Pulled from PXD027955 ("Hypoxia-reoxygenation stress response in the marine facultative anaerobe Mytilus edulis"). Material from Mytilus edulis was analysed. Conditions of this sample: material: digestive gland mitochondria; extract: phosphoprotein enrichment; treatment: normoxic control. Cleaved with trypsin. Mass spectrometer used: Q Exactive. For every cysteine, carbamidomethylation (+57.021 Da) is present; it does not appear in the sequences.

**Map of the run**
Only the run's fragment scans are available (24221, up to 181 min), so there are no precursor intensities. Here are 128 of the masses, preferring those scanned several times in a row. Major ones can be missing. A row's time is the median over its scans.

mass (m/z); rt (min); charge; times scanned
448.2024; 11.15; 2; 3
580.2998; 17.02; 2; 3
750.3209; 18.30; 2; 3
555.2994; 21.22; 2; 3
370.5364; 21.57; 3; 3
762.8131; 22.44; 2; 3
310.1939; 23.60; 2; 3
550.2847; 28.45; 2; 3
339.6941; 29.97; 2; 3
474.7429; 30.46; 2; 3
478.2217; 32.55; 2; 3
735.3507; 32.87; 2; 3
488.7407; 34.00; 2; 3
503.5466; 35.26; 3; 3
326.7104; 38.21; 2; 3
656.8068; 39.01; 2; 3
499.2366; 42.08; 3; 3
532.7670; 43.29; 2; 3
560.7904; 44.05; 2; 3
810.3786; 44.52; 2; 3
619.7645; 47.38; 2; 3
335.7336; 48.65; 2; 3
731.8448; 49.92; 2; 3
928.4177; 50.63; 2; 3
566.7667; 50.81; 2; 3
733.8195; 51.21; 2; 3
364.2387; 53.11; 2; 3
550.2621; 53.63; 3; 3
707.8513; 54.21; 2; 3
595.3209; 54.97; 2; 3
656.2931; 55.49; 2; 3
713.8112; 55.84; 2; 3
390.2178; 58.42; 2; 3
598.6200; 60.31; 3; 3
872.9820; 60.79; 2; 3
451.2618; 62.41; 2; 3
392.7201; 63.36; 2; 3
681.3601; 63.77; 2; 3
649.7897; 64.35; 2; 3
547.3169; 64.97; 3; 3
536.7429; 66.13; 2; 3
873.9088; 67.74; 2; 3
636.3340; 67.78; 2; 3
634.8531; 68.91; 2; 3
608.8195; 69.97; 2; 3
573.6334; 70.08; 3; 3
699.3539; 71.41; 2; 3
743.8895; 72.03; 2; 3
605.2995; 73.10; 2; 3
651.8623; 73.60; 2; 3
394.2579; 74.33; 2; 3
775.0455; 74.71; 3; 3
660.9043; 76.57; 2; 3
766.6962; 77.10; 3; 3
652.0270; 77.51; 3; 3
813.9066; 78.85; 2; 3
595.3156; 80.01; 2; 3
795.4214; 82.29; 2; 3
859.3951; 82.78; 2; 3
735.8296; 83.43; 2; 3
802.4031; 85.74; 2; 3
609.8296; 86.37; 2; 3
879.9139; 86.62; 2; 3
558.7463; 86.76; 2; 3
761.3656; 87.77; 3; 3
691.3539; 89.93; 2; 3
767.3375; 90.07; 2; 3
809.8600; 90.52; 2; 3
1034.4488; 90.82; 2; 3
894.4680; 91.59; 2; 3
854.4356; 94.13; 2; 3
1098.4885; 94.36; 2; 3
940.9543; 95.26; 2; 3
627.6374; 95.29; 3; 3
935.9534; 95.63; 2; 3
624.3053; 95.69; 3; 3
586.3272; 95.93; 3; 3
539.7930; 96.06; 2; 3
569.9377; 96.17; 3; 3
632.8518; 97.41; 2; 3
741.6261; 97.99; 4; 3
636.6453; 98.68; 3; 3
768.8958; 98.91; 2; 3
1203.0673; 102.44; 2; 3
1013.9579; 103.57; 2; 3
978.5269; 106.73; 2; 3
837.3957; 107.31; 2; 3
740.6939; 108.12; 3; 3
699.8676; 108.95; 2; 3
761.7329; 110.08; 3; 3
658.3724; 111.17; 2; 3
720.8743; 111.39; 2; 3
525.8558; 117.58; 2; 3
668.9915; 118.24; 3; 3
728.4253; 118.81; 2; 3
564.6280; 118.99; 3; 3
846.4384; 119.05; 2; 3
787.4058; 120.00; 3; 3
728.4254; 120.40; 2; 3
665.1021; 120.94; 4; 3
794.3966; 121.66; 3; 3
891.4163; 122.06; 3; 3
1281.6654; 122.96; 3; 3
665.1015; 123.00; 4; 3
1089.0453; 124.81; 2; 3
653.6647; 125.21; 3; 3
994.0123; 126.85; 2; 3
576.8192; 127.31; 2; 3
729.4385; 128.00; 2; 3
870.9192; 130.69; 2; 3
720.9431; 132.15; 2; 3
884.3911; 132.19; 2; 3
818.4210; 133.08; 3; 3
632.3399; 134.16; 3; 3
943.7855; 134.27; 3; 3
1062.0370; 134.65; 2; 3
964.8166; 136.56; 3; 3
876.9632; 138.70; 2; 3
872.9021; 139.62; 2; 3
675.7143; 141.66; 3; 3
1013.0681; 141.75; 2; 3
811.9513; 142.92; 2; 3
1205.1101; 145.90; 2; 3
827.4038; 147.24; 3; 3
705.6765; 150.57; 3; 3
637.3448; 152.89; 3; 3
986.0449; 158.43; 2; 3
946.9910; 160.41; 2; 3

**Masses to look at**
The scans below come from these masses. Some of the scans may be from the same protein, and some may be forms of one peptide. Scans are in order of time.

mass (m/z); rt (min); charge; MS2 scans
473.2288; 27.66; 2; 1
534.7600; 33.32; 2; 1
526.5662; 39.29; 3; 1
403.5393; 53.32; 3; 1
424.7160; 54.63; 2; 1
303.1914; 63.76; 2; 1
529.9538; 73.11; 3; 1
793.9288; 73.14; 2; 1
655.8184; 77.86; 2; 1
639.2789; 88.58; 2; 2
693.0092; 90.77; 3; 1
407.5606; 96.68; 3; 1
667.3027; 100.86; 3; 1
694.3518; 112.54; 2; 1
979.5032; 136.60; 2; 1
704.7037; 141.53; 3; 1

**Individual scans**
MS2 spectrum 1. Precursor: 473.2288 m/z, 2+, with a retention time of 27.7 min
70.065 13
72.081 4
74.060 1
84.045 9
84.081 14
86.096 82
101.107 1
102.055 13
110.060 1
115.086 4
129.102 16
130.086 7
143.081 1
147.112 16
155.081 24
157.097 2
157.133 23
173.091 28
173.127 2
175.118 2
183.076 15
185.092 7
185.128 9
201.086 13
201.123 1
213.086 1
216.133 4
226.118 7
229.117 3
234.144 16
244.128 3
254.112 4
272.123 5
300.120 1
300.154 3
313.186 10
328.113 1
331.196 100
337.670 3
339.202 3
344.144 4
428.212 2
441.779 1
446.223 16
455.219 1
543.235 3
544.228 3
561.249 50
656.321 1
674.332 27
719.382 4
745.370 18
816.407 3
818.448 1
Proposed peptides:
  EAALDDPSK (0.99)
From: Tetraspanin (MEDL_65061, A0A8S3V7D8)
Assignments:
imm(P)	70.065
imm(E-18)	84.045
imm(K-17)	84.081
imm(L/I)	86.096
imm(K)	101.107
a1	102.055
int(AA-28)	115.086
y1-18	129.102
y1-17	130.086
int(AA)	143.081
y1	147.112
int(PS-28)	157.097
int(AL-28)	157.133
a2	173.091
b2-18	183.076
int(PS)	185.092
int(AL)	185.128
b2	201.086
int(LD-28)	201.123
int(DP)	213.086
y2-18	216.133
int(LD)	229.117
y2	234.144
a3	244.128
b3-18	254.112
b3	272.123
int(DPS)	300.120
int(ALD)	300.154
y3-18	313.186
int(DDP)	328.113
y3	331.196
y6^2	337.670
int(LDD)	344.144
y4-18	428.212
y4	446.223
y5-18	543.235
y5-17	544.228
y5	561.249
y6-18	656.321
y6	674.332
y7	745.370
y8	816.407

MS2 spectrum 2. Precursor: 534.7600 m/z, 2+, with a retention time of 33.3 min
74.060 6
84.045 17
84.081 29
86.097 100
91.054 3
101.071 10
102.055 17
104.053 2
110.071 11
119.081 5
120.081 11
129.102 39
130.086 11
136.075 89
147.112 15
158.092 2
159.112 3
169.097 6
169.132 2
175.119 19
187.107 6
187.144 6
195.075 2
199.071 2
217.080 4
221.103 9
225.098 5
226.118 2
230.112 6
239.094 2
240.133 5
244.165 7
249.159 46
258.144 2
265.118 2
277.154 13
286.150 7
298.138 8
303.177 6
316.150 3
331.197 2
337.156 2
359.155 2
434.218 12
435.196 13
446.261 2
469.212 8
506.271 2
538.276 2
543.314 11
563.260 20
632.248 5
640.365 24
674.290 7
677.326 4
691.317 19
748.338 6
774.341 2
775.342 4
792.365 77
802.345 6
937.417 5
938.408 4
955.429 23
Proposed peptides:
  IYTQEMQR (0.99)
From: Large ribosomal subunit protein mL38 (MEDL_59263, A0A8S3UYT4)
Assignments:
imm(T)	74.060
imm(E-18)	84.045
imm(L/I)	86.097
imm(Q)	101.071
imm(E)	102.055
imm(M)	104.053
imm(Y)	136.075
y1-17	158.092
y1	175.119
int(TQ)	230.112
a2	249.159
int(YT)	265.118
b2	277.154
y2-17	286.150
y2	303.177
y5-18^2	337.156
int(TQE)	359.155
y3	434.218
y7-18^2	469.212
y4	563.260
y5-17	674.290
y5	691.317
b6-18	748.338
y6-17	775.342
y6	792.365
y7-18	937.417
y7-17	938.408
y7	955.429

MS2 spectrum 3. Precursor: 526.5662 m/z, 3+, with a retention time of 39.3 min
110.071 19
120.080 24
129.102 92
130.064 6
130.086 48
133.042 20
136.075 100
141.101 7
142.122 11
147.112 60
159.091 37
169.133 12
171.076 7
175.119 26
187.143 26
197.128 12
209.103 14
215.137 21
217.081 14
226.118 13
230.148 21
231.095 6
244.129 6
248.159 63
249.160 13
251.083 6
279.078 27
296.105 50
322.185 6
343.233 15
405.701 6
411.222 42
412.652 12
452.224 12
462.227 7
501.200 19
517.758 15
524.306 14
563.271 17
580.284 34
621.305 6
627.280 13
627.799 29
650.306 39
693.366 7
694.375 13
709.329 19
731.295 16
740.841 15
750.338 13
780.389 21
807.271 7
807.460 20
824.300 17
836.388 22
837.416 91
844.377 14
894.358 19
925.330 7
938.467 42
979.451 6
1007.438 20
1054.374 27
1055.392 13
Proposed peptides:
  CYNRDDTEIYTK (0.99)
From: Tetraspanin (MEDL_65061, A0A8S3V7D8)
Assignments:
y1-18	129.102
y1-17	130.086
a1	133.042
imm(Y)	136.075
y1	147.112
y2-18	230.148
y2	248.159
a2	296.105
y3	411.222
b6^2	412.652
int(NRDD)	501.200
y4	524.306
y10^2	627.799
y11^2	709.329
b6-17	807.271
b6	824.300
b8	1054.374

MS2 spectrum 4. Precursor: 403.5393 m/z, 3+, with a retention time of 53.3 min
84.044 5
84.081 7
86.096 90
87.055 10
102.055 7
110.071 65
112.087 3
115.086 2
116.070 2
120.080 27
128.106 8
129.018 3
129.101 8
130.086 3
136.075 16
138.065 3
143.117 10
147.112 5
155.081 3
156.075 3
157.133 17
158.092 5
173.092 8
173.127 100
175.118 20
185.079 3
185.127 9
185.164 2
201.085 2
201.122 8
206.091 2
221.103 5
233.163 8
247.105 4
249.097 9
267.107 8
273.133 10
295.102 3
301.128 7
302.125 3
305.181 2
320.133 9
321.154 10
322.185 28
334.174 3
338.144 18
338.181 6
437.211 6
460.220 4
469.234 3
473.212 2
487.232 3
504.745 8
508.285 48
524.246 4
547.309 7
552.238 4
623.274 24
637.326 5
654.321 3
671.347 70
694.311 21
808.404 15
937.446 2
Proposed peptides:
  SLAEHYGIYR (0.99)
From: Large ribosomal subunit protein mL38 (MEDL_59263, A0A8S3UYT4)
Assignments:
imm(E-18)	84.044
imm(L/I)	86.096
imm(E)	102.055
imm(H)	110.071
imm(R-17)	112.087
imm(Y)	136.075
int(LA-28)	157.133
y1-17	158.092
int(AE-28)	173.092
a2	173.127
y1	175.118
int(LA)	185.127
int(AE)	201.085
b2	201.122
int(EH-18)	249.097
int(EH)	267.107
int(HY-28)	273.133
int(HY)	301.128
int(AEH-18)	320.133
y2-17	321.154
int(YGI)	334.174
int(AEH)	338.144
y2	338.181
y7-18^2	460.220
y8^2	504.745
y4	508.285
y5-17	654.321
y5	671.347
y6	808.404
y7	937.446

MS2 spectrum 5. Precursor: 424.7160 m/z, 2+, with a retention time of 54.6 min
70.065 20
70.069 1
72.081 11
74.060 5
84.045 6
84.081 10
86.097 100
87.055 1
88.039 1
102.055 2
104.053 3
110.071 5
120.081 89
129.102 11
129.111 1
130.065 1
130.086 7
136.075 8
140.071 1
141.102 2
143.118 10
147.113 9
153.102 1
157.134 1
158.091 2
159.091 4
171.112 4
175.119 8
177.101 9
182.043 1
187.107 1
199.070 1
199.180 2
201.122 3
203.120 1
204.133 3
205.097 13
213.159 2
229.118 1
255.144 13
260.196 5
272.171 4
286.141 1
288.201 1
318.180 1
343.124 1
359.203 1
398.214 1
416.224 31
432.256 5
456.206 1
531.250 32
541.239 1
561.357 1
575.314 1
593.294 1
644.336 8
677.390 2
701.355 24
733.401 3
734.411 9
Proposed peptides:
  FGLDGSPR (0.99)
From: UBE2Q (MEDL_34767, A0A8S3SRH1)
Assignments:
imm(P)	70.065
imm(L/I)	86.097
imm(D)	88.039
imm(F)	120.081
int(GL-28)	143.118
y1-17	158.091
int(GL)	171.112
y1	175.119
a2	177.101
int(LD-28)	201.122
b2	205.097
int(LD)	229.118
y2-17	255.144
y2	272.171
int(GLD)	286.141
b3	318.180
y3	359.203
y4-18	398.214
y4	416.224
y5	531.250
y6	644.336
y7	701.355

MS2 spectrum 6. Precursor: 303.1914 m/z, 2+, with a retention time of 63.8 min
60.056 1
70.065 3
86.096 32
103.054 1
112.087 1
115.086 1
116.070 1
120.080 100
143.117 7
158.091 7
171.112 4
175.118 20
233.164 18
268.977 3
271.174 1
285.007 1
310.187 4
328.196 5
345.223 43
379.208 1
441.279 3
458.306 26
Proposed peptides: not identified

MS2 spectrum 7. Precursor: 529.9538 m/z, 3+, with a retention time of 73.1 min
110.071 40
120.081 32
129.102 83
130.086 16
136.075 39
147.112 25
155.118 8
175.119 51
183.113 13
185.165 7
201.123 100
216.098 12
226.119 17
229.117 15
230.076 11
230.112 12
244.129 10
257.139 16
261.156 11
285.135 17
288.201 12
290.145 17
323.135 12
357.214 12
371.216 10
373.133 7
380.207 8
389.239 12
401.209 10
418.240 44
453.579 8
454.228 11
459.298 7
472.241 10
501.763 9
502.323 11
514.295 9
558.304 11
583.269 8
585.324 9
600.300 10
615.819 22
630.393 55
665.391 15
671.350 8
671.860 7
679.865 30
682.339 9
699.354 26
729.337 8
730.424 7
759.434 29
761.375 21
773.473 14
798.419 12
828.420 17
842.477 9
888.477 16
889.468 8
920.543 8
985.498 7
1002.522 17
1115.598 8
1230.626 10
Proposed peptides:
  DIKDLNEEVLKDR isolated at M+1 (0.99)
From: Large ribosomal subunit protein mL38 (MEDL_59263, A0A8S3UYT4)
Assignments:
y1	175.119
a2	201.123
b2	229.117
int(KD)	244.129
y2	290.145
b3	357.214
y6-18^2	371.216
int(NEE)	373.133
y3-17	401.209
y3	418.240
y11^3	453.579
b4-18	454.228
b4	472.241
y8^2	501.763
y4-17	514.295
y9^2	558.304
b5	585.324
y10^2	615.819
y5	630.393
y11-17^2	671.350
y11^2	679.865
b6-17	682.339
y6	759.434
y7	888.477
y8-17	985.498
y8	1002.522
y9	1115.598
y10	1230.626

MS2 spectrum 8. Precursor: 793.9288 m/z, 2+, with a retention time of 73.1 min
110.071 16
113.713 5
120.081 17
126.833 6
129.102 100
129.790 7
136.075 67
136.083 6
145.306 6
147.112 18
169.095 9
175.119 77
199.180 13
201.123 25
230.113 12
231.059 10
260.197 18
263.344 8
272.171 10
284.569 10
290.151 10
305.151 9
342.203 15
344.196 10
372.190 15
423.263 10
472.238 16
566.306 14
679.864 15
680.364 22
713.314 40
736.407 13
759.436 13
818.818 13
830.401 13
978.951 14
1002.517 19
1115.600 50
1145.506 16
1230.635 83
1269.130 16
Proposed peptides:
  DIKDLNEEVLKDR (0.90)
From: Large ribosomal subunit protein mL38 (MEDL_59263, A0A8S3UYT4)
Assignments:
y1	175.119
a2	201.123
int(EVL)	342.203
b4	472.238
y11^2	679.864
y11^2 M+1	680.364
y12^2	736.407
y6	759.436
y8	1002.517
y9	1115.600
y10	1230.635

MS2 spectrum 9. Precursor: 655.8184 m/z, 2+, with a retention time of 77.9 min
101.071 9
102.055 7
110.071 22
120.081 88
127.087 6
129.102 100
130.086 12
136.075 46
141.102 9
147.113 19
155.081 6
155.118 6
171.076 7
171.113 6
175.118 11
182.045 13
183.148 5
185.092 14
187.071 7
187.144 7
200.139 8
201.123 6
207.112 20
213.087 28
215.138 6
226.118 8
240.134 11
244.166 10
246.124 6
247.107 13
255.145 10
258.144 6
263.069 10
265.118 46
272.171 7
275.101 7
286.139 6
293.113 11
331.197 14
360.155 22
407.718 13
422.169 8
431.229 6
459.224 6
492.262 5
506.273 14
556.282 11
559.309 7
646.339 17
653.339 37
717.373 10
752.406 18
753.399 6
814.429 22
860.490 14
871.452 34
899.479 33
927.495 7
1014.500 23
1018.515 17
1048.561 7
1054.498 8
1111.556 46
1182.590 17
Proposed peptides:
  EYFGPASLDSPK (0.99)
From: FLAD1 (MEDL_49640, A0A8S3U0L2)
Assignments:
a1	102.055
imm(F)	120.081
y1-18	129.102
y1-17	130.086
imm(Y)	136.075
y1	147.113
int(GPA)	226.118
y2	244.166
a2	265.118
b2-18	275.101
b2	293.113
y3	331.197
y8^2	407.718
b3-18	422.169
y5	559.309
y6	646.339
y7	717.373
y8	814.429
y9	871.452
y10	1018.515
Looks chimeric with: KAPDFVFYAPR (2+), giving y1 175.118, b2 200.139, y2 272.171, y4 506.273, y5 653.339, y6 752.406, y7 899.479, y8 1014.500, y9 1111.556, y10 1182.590

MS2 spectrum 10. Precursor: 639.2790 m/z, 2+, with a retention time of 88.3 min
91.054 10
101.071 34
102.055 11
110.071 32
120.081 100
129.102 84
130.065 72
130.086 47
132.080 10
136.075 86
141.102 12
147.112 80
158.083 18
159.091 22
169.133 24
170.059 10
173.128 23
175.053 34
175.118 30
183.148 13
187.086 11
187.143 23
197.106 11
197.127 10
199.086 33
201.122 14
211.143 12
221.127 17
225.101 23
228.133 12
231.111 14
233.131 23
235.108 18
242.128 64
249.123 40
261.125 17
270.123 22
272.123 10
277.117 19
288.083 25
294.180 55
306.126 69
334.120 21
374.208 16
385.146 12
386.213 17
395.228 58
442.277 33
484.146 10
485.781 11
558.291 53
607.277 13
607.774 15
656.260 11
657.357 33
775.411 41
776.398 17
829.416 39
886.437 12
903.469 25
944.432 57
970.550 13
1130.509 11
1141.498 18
Proposed peptides:
  M[Oxidation]WDGDVYTFK (0.99)
From: Cytochrome c oxidase subunit 3 (A0A2C9PH97)
Assignments:
imm(F)	120.081
y1-18	129.102
y1-17	130.086
imm(Y)	136.075
y1	147.112
imm(W)	159.091
b2-64	270.123
int(GDV)	272.123
int(DGD)	288.083
y2	294.180
a2	306.126
b2	334.120
y3	395.228
y4	558.291
p-64^2	607.277
p-64^2 M+1	607.774
y5	657.357
y8	944.432
y9	1130.509

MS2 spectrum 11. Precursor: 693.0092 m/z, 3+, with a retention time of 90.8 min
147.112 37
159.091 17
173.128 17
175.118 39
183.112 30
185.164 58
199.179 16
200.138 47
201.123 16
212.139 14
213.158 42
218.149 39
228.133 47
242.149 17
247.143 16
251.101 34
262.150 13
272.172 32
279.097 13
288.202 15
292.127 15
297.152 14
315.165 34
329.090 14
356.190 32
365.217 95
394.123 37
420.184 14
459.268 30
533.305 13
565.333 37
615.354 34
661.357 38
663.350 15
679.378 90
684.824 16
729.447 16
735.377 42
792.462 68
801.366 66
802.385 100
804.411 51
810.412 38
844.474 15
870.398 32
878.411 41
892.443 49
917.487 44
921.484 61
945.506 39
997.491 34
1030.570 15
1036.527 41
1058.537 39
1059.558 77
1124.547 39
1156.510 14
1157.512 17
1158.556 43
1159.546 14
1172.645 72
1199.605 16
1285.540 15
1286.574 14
Proposed peptides: unassigned

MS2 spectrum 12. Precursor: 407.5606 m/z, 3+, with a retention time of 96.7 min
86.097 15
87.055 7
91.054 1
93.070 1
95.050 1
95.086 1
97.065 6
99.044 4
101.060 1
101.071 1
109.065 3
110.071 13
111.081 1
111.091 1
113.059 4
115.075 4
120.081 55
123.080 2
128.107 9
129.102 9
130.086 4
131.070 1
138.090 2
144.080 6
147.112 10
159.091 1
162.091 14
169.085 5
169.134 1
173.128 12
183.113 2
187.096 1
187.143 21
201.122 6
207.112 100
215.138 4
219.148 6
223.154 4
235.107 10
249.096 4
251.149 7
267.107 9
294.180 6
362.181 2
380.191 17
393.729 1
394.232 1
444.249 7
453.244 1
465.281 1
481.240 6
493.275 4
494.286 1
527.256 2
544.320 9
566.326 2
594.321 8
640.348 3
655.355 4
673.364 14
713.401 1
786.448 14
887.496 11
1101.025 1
Proposed peptides:
  SFVTLEHLFK (0.99)
From: FLAD1 (MEDL_49640, A0A8S3U0L2)
Assignments:
imm(L/I)	86.097
imm(H)	110.071
imm(F)	120.081
y1-18	129.102
y1-17	130.086
y1	147.112
int(VT-28)	173.128
int(VT-18)	183.113
int(TL-28)	187.143
int(VT)	201.122
a2	207.112
int(TL)	215.138
int(HL-28)	223.154
b2	235.107
int(EH-18)	249.096
int(HL)	251.149
int(EH)	267.107
y2	294.180
int(LEH-18)	362.181
int(LEH)	380.191
y6^2	393.729
y7^2	444.249
int(TLEH)	481.240
int(LEHL)	493.275
int(EHLF)	527.256
y4	544.320
y5-18	655.355
y5	673.364
y6	786.448
y7	887.496

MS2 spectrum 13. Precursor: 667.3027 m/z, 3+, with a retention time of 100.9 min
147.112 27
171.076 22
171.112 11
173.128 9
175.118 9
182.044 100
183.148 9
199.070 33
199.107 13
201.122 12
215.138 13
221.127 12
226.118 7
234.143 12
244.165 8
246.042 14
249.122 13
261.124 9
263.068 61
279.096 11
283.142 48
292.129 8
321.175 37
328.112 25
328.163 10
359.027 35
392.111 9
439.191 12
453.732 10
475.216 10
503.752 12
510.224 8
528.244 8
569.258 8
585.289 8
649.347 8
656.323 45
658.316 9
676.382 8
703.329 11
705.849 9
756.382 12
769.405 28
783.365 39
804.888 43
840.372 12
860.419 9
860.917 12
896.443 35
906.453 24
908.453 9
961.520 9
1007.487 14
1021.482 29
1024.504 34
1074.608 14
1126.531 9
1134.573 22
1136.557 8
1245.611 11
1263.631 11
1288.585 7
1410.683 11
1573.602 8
Proposed peptides:
  DM[Oxidation]EPTFELDHLATYSSK (0.99)
From: EPS8 (MEDL_2299, A0A8S3PRT9)
Assignments:
y1	147.112
b2-64	199.070
y2	234.143
b2	263.068
y3	321.175
b3-64	328.112
b3	392.111
y8^2	453.732
int(EPTF)	475.216
y5	585.289
y6	656.323
int(PTFELD)	703.329
y12^2	705.849
y13^2	756.382
y7	769.405
y14^2	804.888
b14^2	840.372
y15-18^2	860.419
y15-17^2	860.917
y8	906.453
y9	1021.482
y10	1134.573
y11-18	1245.611
y11	1263.631
y12	1410.683

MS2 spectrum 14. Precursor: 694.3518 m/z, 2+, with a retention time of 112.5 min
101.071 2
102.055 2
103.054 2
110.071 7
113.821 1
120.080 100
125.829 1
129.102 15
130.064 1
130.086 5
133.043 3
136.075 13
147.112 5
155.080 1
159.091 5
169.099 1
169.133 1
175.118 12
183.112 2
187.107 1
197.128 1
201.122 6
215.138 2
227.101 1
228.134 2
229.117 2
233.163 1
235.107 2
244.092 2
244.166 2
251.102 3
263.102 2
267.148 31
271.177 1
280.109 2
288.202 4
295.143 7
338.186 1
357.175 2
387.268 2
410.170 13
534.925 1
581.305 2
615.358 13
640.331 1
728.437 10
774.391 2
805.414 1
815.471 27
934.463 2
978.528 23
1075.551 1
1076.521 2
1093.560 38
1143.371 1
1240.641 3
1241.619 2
Proposed peptides:
  FFDYSINNVLR (0.99)
From: Uncharacterized protein (MEDL_23249, A0A8S3RKD9)
Assignments:
imm(F)	120.080
imm(Y)	136.075
y1	175.118
int(SI-18)	183.112
int(SI)	201.122
int(IN)	228.134
int(FD-28)	235.107
int(YS)	251.102
int(FD)	263.102
a2	267.148
y2-17	271.177
y2	288.202
b2	295.143
y3	387.268
b3	410.170
y5	615.358
y6	728.437
y7	815.471
y8	978.528
y9-18	1075.551
y9	1093.560

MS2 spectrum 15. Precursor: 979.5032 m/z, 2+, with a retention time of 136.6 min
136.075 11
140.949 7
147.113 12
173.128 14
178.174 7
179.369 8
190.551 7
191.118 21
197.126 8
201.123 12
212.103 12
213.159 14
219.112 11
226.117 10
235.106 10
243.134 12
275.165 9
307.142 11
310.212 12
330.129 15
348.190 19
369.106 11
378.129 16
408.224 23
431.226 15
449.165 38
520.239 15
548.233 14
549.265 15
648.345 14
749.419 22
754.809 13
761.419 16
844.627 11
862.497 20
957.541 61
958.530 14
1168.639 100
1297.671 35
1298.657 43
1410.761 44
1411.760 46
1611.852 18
Proposed peptides:
  AFDDVLEPNPVLVELCK (0.99)
From: FLAD1 (MEDL_49640, A0A8S3U0L2)
Assignments:
y1	147.113
a2	191.118
int(PV)	197.126
int(PN)	212.103
int(VL)	213.159
b2	219.112
int(LE)	243.134
y2	307.142
int(PVL)	310.212
int(DDV)	330.129
int(FDD)	378.129
int(PNPV)	408.224
b4	449.165
a5	520.239
b5	548.233
y4	549.265
y6	761.419
y8	957.541
y10	1168.639
y11	1297.671
y12	1410.761
y12 M+1	1411.760

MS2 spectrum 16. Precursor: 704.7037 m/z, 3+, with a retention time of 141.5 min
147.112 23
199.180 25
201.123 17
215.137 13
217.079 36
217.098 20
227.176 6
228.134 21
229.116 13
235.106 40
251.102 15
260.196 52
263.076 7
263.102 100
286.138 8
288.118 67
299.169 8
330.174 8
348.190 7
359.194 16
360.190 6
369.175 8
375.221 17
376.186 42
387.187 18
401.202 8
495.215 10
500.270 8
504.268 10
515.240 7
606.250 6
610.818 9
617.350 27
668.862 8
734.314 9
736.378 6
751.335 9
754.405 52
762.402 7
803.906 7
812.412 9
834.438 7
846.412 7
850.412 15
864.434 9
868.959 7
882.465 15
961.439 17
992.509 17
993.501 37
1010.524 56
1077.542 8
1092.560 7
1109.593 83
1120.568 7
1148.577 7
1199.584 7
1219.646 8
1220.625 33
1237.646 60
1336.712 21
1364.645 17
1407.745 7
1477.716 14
Proposed peptides:
  FDIITDAVQVQQHLEDLK (0.99)
From: GDAP1 (MEDL_45447, A0A8S3TGL8)
Assignments:
y1	147.112
int(II-28)	199.180
int(DI-28)	201.123
int(IT)	215.137
int(TD)	217.079
int(II)	227.176
int(VQ)	228.134
int(DI)	229.116
a2	235.106
y2	260.196
b2	263.102
int(DAV)	286.138
int(TDA)	288.118
int(AVQ)	299.169
a3	348.190
y3	375.221
b3	376.186
int(TDAV)	387.187
int(ITDA)	401.202
int(HLED)	495.215
y4	504.268
y10-17^2	610.818
y5	617.350
y11^2	668.862
y6	754.405
y14-17^2	803.906
y14^2	812.412
y15^2	868.959
y7	882.465
y8-18	992.509
y8-17	993.501
y8	1010.524
y9-17	1092.560
y9	1109.593
y10-18	1219.646
y10-17	1220.625
y10	1237.646
y11	1336.712
y12	1407.745

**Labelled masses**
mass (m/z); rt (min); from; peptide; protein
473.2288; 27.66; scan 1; EAALDDPSK; Tetraspanin (A0A8S3V7D8)
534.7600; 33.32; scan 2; IYTQEMQR; Large ribosomal subunit protein mL38 (A0A8S3UYT4)
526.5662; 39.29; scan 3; CYNRDDTEIYTK; Tetraspanin (A0A8S3V7D8)
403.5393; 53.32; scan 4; SLAEHYGIYR; Large ribosomal subunit protein mL38 (A0A8S3UYT4)
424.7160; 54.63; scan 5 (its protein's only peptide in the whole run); FGLDGSPR; UBE2Q (A0A8S3SRH1) (rests on one peptide)
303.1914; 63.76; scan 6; unassigned; -
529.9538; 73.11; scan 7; DIKDLNEEVLKDR isolated at M+1; Large ribosomal subunit protein mL38 (A0A8S3UYT4)
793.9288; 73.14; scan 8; DIKDLNEEVLKDR; Large ribosomal subunit protein mL38 (A0A8S3UYT4)
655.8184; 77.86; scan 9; EYFGPASLDSPK; FLAD1 (A0A8S3U0L2)
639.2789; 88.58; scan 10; M[Oxidation]WDGDVYTFK; Cytochrome c oxidase subunit 3 (A0A2C9PH97)
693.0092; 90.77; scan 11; unassigned; -
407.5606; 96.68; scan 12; SFVTLEHLFK; FLAD1 (A0A8S3U0L2)
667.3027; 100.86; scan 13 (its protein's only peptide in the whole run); DM[Oxidation]EPTFELDHLATYSSK; EPS8 (A0A8S3PRT9) (rests on one peptide)
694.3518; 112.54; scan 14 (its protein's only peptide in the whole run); FFDYSINNVLR; Uncharacterized protein (A0A8S3RKD9) (rests on one peptide)
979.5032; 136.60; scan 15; AFDDVLEPNPVLVELCK; FLAD1 (A0A8S3U0L2)
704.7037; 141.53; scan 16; FDIITDAVQVQQHLEDLK; GDAP1 (A0A8S3TGL8)

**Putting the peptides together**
- Scans 1 and 3: 2 peptides of Tetraspanin (MEDL_65061, A0A8S3V7D8). These scans cover residues 183-191 and 200-211 of its 257 residues.
- Scans 2, 4, 7 and 8: 3 peptides of Large ribosomal subunit protein mL38 (MEDL_59263, A0A8S3UYT4). These scans cover residues 106-113, 118-127 and 340-352 of its 408 residues.
- Scans 9, 12 and 15: 3 peptides of FLAD1 (MEDL_49640, A0A8S3U0L2). These scans cover residues 90-118 and 165-174 of its 298 residues.